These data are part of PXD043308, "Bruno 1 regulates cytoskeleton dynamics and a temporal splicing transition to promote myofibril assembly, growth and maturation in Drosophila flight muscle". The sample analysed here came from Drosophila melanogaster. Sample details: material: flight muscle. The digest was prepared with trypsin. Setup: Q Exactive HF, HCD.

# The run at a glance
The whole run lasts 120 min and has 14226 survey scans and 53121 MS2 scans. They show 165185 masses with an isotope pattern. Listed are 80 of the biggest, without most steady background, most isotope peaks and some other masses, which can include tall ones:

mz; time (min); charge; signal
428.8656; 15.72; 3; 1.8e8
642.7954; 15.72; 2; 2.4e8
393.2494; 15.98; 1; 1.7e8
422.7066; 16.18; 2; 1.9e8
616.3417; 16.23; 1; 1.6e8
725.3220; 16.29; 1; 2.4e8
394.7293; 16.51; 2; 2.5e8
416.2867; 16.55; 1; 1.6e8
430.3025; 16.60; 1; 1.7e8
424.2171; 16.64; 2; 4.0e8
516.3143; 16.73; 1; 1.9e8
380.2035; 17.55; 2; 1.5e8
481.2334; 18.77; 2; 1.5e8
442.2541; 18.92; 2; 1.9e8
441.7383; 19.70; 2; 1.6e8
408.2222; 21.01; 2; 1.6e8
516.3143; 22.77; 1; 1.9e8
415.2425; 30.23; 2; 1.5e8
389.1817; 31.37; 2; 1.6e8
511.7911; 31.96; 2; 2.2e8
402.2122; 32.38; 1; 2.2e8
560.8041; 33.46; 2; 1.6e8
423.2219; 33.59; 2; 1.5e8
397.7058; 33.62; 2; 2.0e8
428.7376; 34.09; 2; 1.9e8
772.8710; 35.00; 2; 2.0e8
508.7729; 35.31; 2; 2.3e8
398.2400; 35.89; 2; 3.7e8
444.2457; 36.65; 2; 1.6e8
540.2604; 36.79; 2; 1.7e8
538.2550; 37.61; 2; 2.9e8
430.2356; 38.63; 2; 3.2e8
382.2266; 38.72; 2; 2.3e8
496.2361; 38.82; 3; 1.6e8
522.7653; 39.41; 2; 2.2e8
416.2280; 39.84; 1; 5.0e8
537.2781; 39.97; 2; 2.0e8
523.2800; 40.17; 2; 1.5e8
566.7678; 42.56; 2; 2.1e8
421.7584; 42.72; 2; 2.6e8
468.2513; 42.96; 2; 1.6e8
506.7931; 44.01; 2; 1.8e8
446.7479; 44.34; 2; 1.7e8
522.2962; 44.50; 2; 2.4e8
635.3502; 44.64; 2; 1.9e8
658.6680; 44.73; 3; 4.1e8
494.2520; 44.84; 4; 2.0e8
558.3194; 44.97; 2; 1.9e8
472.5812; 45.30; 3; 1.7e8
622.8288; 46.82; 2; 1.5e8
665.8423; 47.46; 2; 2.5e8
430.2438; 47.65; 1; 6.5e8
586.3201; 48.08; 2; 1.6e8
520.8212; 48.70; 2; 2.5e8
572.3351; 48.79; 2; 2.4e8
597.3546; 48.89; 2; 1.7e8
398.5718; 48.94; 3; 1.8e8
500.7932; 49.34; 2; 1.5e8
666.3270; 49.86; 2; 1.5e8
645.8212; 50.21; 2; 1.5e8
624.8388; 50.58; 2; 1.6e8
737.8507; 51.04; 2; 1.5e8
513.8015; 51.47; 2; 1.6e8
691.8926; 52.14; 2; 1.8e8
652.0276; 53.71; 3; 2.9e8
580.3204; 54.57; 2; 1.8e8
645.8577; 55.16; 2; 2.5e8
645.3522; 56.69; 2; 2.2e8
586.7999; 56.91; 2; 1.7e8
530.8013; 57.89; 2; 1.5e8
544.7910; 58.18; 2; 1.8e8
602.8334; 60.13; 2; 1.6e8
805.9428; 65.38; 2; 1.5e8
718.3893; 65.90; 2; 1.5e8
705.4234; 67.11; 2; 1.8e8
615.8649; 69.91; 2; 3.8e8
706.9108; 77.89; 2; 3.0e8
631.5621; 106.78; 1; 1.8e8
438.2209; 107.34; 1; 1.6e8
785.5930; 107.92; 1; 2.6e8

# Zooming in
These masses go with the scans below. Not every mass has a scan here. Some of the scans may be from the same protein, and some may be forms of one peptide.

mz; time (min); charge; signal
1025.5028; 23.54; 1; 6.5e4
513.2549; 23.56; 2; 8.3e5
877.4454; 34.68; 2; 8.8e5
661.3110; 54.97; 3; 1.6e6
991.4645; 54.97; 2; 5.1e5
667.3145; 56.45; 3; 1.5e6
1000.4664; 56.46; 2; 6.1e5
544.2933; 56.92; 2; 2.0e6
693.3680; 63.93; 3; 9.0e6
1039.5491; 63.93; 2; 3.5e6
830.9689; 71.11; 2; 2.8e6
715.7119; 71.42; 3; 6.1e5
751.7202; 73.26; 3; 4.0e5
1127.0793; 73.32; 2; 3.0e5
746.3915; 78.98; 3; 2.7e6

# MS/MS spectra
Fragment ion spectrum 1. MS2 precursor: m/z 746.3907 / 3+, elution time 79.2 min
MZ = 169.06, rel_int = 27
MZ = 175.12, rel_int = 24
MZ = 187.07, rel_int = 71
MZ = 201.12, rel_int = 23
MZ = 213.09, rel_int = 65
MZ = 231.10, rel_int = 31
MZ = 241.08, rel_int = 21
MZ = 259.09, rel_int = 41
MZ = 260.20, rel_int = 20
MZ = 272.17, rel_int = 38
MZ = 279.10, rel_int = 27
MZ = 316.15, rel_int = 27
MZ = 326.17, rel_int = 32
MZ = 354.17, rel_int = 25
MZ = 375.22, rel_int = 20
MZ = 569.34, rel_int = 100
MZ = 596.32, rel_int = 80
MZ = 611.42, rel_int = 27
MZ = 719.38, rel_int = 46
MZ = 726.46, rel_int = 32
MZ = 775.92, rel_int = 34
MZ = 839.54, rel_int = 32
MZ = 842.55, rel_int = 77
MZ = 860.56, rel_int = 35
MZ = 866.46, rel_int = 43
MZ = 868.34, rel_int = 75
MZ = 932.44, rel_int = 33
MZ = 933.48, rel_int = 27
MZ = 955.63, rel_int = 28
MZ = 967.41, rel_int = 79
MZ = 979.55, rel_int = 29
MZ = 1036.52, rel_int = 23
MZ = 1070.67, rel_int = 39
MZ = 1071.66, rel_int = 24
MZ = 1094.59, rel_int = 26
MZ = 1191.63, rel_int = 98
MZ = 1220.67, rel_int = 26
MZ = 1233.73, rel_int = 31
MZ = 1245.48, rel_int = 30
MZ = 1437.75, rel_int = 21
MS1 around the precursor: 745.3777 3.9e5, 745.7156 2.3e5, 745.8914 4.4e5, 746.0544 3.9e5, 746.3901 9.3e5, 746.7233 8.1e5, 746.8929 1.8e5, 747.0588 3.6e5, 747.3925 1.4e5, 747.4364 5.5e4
Interpretation: EEISDLLSMENHIDLIIPR
Confidence in the match: 0.99
Labelled peaks:
ion	m/z
y1	175.12
a2	231.10
b2-H2O	241.08
b2	259.09
y2	272.17
internal-ISD	316.15
b3-H2O	354.17
y5	611.42
y12^2+	719.38
y6	726.46
y13^2+	775.92
y7	839.54
y12	1437.75
Probably co-isolated: EGLPDLSQYLDKL, 2+, precursor 745.89. Ions: b2 187.07, y2 260.20, y3 375.22, y7 866.46, y8 979.55, y10 1191.63

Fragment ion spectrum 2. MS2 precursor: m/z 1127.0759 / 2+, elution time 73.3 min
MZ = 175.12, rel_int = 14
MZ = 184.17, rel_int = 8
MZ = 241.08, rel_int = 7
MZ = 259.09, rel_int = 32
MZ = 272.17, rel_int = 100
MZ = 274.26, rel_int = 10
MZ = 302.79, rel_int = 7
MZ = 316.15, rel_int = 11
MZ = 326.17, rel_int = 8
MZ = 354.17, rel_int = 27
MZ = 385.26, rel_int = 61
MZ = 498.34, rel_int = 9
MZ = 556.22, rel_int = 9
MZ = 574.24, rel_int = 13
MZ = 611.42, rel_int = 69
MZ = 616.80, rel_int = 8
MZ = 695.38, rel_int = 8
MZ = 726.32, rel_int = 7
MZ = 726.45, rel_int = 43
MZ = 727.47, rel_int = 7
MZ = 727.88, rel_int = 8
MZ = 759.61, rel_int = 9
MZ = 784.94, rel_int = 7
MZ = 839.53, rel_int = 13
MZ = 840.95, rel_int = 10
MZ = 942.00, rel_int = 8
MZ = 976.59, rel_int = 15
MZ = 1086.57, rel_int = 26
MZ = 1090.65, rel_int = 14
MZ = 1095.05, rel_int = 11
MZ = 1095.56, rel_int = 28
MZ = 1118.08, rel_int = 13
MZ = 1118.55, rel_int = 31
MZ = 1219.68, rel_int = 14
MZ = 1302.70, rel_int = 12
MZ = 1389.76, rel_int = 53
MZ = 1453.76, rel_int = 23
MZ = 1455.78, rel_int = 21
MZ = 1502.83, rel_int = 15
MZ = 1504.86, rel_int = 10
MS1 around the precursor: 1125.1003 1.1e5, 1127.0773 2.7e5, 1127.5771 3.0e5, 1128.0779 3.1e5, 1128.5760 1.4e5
Compared with scan 1, this peptide measures about 15.99 Da heavier. Shared peaks include scan 1's b2, y1, y2, y5, y6 and y7. Shifted by that mass: scan 1's y12 to 1453.76.
Interpretation: EEISDLLSM[Oxidation]ENHIDLIIPR
Confidence in the match: 0.99
Labelled peaks:
ion	m/z
y1	175.12
b2-H2O	241.08
b2	259.09
y2	272.17
internal-ISD	316.15
b3-H2O	354.17
y3	385.26
y4	498.34
b5-H2O	556.22
b5	574.24
y5	611.42
y6	726.45
y7	839.53
y8	976.59
y9	1090.65
parent-H2O^2+	1118.08
parent-NH3^2+	1118.55
y10	1219.68
y12-CH4SO	1389.76
y12	1453.76
y13-CH4SO	1502.83

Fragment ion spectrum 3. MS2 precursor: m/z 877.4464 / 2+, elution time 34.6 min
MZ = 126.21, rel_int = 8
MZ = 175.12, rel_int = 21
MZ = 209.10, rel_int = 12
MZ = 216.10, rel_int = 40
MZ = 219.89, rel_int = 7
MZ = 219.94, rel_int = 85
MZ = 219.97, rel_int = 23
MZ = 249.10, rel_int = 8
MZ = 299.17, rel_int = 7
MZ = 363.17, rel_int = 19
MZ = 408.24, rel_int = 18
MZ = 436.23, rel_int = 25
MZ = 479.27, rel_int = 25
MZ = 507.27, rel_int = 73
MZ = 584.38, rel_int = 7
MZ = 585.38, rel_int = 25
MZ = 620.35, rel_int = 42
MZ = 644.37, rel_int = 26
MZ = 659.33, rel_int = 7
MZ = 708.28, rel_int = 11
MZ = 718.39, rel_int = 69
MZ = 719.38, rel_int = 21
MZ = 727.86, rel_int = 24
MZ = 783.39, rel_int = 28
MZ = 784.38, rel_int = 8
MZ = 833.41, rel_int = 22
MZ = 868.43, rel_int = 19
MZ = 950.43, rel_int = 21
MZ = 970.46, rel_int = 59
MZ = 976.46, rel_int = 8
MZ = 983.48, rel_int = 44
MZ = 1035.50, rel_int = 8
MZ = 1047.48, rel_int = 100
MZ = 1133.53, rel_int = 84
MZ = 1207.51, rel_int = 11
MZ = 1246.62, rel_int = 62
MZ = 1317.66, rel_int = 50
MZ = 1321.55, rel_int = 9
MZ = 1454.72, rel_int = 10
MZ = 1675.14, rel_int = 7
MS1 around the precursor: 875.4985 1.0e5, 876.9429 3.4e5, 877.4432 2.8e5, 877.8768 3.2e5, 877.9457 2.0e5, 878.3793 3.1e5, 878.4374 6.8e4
Interpretation: AVQHAIYHDGSSGGVVR at M+1
Confidence in the match: 0.99
Labelled peaks:
ion	m/z
y1	175.12
internal-HA	209.10
b3	299.17
a4	408.24
b4	436.23
a5	479.27
b5	507.27
b6	620.35
y13^2+	659.33
y8	718.39
y14^2+	727.86
y15-NH3^2+	783.39
y9	833.41
parent-NH3^2+	868.43
y10	970.46
b9	1035.50
y11	1133.53
y12	1246.62
y13	1317.66
y14	1454.72

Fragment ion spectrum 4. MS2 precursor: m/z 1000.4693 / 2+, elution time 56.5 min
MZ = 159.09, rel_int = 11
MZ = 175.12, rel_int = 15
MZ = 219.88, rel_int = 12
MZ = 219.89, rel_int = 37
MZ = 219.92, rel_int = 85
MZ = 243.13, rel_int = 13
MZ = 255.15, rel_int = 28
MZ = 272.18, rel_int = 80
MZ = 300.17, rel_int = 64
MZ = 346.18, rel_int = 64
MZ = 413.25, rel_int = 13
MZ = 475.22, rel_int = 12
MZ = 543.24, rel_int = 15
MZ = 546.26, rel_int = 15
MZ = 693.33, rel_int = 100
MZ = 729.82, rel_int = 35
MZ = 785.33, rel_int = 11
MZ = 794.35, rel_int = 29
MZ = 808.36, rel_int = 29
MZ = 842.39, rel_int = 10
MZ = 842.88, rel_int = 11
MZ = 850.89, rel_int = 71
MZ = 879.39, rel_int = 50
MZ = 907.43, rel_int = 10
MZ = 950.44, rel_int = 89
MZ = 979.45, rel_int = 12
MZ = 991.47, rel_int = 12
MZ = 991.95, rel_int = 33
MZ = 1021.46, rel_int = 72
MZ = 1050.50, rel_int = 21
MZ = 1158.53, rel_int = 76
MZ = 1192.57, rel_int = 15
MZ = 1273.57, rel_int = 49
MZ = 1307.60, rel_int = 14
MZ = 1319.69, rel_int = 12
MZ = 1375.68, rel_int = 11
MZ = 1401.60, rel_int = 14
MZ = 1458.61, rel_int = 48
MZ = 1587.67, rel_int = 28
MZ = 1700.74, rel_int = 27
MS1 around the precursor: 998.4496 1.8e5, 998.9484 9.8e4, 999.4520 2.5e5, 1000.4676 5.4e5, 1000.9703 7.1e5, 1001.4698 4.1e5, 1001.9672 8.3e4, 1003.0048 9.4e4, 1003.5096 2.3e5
Interpretation: WILEGQDHAAADFAEGGGR
Confidence in the match: 0.99
Labelled peaks:
ion	m/z
immonium W	159.09
y1	175.12
internal-LE	243.13
a2	272.18
b2	300.17
y4	346.18
b3	413.25
y5	475.22
y6	546.26
y7	693.33
y15^2+	729.82
y16-H2O^2+	785.33
y16^2+	794.35
y8	808.36
b7	842.39
y17^2+	850.89
y9	879.39
y18^2+	907.43
y10	950.44
b8	979.45
parent-H2O^2+	991.47
parent-NH3^2+	991.95
y11	1021.46
b9	1050.50
y12	1158.53
b11	1192.57
y13	1273.57
b12	1307.60
y14	1401.60
y15	1458.61
y16	1587.67
y17	1700.74

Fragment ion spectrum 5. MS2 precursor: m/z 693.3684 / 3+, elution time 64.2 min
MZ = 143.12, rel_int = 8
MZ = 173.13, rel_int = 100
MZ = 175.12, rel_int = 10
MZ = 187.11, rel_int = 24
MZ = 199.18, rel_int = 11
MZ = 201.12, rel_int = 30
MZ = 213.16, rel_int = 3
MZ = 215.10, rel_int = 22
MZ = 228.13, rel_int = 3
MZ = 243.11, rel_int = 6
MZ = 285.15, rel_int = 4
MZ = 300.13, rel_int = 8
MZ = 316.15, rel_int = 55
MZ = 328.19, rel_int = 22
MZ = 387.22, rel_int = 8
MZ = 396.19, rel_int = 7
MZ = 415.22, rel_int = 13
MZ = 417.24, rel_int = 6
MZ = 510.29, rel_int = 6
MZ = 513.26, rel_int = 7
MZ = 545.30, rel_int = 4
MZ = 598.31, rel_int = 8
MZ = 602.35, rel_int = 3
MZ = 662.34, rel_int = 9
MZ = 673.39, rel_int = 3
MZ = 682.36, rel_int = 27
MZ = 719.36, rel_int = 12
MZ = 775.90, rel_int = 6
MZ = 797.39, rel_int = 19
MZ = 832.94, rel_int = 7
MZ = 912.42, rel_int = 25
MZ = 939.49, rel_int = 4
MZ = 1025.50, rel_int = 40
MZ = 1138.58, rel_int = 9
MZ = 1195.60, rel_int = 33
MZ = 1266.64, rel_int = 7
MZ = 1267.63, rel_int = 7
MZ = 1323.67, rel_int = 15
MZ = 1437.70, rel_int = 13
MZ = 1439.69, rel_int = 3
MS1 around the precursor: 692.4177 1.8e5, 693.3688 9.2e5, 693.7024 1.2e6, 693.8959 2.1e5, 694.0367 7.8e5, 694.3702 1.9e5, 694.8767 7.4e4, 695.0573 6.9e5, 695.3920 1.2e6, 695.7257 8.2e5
Interpretation: TVDVLINGAGILDDHQIER
Confidence in the match: 0.99
Labelled peaks:
ion	m/z
a2	173.13
y1	175.12
internal-VD-CO	187.11
b2	201.12
internal-VL	213.16
internal-VD	215.10
internal-IN	228.13
internal-NGA	243.11
internal-ING	285.15
internal-NGAG	300.13
b3	316.15
internal-DVL	328.19
a4	387.22
b4	415.22
y3	417.24
b5-H2O	510.29
y8^2+	513.26
y4	545.30
y10^2+	598.31
y12^2+	662.34
y5	682.36
y13^2+	719.36
y14^2+	775.90
y6	797.39
y7	912.42
y17^2+	939.49
y8	1025.50
y9	1138.58
y10	1195.60
y11	1266.64
y12	1323.67
y13	1437.70

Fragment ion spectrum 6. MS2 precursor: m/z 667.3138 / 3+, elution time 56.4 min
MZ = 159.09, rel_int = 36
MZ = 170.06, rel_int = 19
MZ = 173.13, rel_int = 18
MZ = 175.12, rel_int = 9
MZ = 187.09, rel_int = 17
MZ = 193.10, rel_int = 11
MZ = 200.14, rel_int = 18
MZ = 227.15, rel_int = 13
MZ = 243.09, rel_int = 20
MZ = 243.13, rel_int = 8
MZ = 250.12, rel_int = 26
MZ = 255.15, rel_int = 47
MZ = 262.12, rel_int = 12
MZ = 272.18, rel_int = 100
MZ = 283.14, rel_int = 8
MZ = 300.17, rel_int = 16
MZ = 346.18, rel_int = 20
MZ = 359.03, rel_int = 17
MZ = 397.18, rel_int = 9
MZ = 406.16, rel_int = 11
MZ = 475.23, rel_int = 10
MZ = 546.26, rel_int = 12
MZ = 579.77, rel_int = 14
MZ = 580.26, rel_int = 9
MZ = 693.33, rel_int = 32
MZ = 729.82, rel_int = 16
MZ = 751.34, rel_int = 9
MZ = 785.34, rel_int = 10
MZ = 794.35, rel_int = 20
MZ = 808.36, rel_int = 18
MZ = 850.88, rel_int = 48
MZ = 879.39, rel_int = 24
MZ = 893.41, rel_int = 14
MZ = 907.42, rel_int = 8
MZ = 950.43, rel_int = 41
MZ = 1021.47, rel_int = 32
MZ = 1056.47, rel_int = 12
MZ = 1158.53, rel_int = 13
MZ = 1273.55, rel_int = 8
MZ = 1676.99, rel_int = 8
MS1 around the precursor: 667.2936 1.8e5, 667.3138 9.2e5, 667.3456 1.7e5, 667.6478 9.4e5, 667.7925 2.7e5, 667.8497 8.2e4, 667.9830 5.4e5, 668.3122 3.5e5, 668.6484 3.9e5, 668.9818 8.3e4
The same neutral mass as scan 4, at another charge and at about the same time. Recurring here: that scan's y10, y11, y12, y13, y15^2+, y16^2+, y17^2+ and y18^2+.
Interpretation: WILEGQDHAAADFAEGGGR
Confidence in the match: 0.99
Labelled peaks:
ion	m/z
immonium W	159.09
y1	175.12
internal-LE	243.13
a2	272.18
b2	300.17
y4	346.18
y5	475.23
y6	546.26
y12^2+	579.77
y7	693.33
y15^2+	729.82
y16-H2O^2+	785.34
y16^2+	794.35
y8	808.36
y17^2+	850.88
y9	879.39
y18^2+	907.42
y10	950.43
y11	1021.47
y12	1158.53
y13	1273.55

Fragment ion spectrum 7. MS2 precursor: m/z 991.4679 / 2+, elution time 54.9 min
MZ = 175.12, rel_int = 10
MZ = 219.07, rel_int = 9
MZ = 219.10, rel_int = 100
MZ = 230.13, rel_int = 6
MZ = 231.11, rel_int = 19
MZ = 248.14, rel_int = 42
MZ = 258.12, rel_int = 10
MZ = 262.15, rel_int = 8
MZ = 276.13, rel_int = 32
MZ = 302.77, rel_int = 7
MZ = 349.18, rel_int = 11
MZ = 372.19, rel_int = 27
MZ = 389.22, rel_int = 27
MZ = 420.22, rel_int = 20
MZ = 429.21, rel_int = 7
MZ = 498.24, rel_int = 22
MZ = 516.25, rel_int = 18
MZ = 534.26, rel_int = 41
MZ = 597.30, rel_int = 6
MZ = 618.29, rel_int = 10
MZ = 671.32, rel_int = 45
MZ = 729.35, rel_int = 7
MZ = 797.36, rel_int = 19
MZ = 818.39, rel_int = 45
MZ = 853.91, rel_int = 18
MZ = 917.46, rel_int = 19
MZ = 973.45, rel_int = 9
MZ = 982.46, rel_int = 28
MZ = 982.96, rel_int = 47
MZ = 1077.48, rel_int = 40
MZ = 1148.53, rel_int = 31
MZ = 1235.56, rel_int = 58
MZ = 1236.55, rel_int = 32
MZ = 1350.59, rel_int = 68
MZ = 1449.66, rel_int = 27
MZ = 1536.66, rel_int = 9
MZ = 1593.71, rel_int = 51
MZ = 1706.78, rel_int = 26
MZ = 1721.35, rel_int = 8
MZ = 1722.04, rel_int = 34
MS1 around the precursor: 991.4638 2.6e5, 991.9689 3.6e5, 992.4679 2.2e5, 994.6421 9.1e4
Interpretation: QFLGSVDSAC[Carbamidomethyl]VFHNASSR
Confidence in the match: 0.99
Labelled peaks:
ion	m/z
y1	175.12
a2	248.14
b2-H2O	258.12
y2	262.15
b2	276.13
y3	349.18
b3-NH3	372.19
b3	389.22
y4	420.22
b4-NH3	429.21
b5-NH3	516.25
y5	534.26
y11^2+	618.29
y6	671.32
b7-H2O	729.35
y15^2+	797.36
y7	818.39
y16^2+	853.91
y8	917.46
parent-H2O^2+	982.46
parent-NH3^2+	982.96
y9	1077.48
y10	1148.53
y11	1235.56
y12	1350.59
y13	1449.66
y15	1593.71
y16	1706.78

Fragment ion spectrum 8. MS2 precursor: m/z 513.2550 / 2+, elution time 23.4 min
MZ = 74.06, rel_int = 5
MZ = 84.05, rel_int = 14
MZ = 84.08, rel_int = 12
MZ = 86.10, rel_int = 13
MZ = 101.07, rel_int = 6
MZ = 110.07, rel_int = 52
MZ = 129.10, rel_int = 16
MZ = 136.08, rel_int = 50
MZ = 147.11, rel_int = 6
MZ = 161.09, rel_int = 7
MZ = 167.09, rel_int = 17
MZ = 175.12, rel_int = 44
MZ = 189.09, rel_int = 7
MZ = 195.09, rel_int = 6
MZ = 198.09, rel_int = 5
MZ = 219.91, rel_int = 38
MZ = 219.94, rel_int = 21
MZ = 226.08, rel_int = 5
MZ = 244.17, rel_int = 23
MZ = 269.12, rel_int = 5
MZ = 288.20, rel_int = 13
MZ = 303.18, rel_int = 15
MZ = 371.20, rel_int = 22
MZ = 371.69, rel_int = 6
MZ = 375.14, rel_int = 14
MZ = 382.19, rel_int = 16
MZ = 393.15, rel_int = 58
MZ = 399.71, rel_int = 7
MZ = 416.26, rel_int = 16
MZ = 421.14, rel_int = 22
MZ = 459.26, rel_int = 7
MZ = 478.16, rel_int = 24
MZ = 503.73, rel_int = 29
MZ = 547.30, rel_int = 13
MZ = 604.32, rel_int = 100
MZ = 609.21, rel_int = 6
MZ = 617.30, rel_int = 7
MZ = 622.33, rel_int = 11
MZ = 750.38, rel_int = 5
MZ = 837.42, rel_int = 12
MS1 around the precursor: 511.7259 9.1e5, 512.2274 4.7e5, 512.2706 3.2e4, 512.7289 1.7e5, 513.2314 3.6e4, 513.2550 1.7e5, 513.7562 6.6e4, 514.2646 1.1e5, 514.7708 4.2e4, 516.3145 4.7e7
Interpretation: TSSGAYVANR
Confidence in the match: 0.99
Labelled peaks:
ion	m/z
a1	74.06
immonium Y	136.08
a2	161.09
y1	175.12
b2	189.09
y4	459.26
y5	622.33
y7	750.38
y8	837.42

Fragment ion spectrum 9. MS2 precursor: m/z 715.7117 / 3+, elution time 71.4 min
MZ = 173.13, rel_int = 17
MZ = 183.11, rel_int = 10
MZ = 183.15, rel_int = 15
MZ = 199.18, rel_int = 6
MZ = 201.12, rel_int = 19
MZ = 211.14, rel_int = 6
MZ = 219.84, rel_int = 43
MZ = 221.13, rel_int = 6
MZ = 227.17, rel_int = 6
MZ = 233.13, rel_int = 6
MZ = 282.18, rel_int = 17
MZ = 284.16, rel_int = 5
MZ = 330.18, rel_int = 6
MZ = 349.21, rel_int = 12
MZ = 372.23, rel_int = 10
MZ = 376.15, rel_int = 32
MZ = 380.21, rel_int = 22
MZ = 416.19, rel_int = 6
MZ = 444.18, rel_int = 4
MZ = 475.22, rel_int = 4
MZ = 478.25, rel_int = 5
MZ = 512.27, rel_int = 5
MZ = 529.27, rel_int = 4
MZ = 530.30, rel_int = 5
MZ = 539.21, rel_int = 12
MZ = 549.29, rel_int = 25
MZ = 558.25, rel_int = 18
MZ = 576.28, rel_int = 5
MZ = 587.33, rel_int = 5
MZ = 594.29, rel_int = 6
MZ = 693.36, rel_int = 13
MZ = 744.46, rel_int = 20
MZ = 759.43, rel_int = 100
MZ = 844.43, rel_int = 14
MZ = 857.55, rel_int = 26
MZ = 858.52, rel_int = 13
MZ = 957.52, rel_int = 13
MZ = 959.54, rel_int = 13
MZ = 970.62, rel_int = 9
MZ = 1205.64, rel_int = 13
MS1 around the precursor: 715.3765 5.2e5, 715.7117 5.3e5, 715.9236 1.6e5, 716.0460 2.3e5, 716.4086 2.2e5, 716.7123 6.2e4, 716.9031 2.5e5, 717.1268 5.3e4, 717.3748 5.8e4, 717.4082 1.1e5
Interpretation: VTVTFYPYDVTVPIAETTK at M+1
Confidence in the match: 0.90
Labelled peaks:
ion	m/z
a2	173.13
b2-H2O	183.11
internal-PI-CO	183.15
b2	201.12
internal-PI	211.14
b3-H2O	282.18
y3	349.21
internal-PYD	376.15
y7^2+	380.21
internal-PYDV	475.22
y4	478.25
internal-PIAET	512.27
b5-H2O	530.30
internal-YPYD	539.21
y5	549.29
b6-H2O	693.36
y7	759.43
y9	959.54

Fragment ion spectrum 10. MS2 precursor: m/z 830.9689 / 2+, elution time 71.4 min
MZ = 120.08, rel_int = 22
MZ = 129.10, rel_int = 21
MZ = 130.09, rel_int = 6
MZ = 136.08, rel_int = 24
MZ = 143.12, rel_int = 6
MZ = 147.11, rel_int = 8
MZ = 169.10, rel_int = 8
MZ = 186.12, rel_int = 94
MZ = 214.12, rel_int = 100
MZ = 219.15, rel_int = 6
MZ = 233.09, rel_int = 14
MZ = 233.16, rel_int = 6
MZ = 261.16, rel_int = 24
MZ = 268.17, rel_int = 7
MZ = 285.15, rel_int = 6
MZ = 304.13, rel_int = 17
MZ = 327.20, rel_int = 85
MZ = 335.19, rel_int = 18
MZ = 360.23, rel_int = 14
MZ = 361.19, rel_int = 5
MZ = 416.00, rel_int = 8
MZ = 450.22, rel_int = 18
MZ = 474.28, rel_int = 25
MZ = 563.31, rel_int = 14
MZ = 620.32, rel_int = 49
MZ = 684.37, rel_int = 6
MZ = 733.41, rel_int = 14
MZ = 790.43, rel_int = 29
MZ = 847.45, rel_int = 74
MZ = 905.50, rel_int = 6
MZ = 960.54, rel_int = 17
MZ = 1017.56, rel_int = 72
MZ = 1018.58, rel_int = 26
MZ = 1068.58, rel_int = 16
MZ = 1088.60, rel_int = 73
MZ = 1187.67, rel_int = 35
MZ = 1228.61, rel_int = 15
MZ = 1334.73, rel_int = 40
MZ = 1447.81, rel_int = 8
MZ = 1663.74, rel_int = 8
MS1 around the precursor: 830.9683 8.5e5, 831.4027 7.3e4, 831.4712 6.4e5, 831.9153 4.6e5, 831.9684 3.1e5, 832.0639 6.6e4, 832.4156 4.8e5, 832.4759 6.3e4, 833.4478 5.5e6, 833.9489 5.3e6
Interpretation: NVIFVAGLGGIGLDTSK
Confidence in the match: 0.99
Labelled peaks:
ion	m/z
immonium F	120.08
y1-H2O	129.10
y1-NH3	130.09
y1	147.11
a2	186.12
b2	214.12
internal-IF-CO	233.16
internal-IF	261.16
internal-GLGG	285.15
b3	327.20
y3	335.19
internal-VIF	360.23
y4	450.22
b4	474.28
y5	563.31
y6	620.32
b7-NH3	684.37
y7	733.41
y8	790.43
y9	847.45
y10	960.54
y11	1017.56
y12	1088.60
y13	1187.67
y14	1334.73
y15	1447.81

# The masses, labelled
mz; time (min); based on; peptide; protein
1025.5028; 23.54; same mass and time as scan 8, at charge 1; TSSGAYVANR; Prosbeta1
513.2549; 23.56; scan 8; TSSGAYVANR; Prosbeta1
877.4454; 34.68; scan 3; AVQHAIYHDGSSGGVVR at M+1; Prosbeta1
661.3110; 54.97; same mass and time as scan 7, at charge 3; QFLGSVDSAC[Carbamidomethyl]VFHNASSR; P5CS
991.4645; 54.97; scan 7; QFLGSVDSAC[Carbamidomethyl]VFHNASSR; P5CS
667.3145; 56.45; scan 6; WILEGQDHAAADFAEGGGR; P5CS
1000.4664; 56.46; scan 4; WILEGQDHAAADFAEGGGR; P5CS
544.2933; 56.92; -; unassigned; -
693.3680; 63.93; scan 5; TVDVLINGAGILDDHQIER; Adh
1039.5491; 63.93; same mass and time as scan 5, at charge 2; TVDVLINGAGILDDHQIER; Adh
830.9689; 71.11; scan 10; NVIFVAGLGGIGLDTSK; Adh
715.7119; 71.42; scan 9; VTVTFYPYDVTVPIAETTK at M+1; Adh
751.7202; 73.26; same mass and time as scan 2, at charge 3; EEISDLLSM[Oxidation]ENHIDLIIPR; P5CS
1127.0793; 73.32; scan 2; EEISDLLSM[Oxidation]ENHIDLIIPR; P5CS
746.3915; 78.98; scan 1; EEISDLLSMENHIDLIIPR; P5CS

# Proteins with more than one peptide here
- Scans 1, 2, 4, 6 and 7: 3 peptides of Delta-1-pyrroline-5-carboxylate synthase (P5CS, Q9VNW6). These scans cover residues 526-544, 695-712 and 748-766 of its 776 residues.
- Scans 3 and 8: 2 peptides of Proteasome subunit beta (Prosbeta1, Q95SA6). These scans cover residues 35-44 and 174-190 of its 224 residues.
- Scans 5, 9 and 10: 3 peptides of Alcohol dehydrogenase (Adh, P00334). These scans cover residues 9-25, 57-75 and 86-104 of its 256 residues.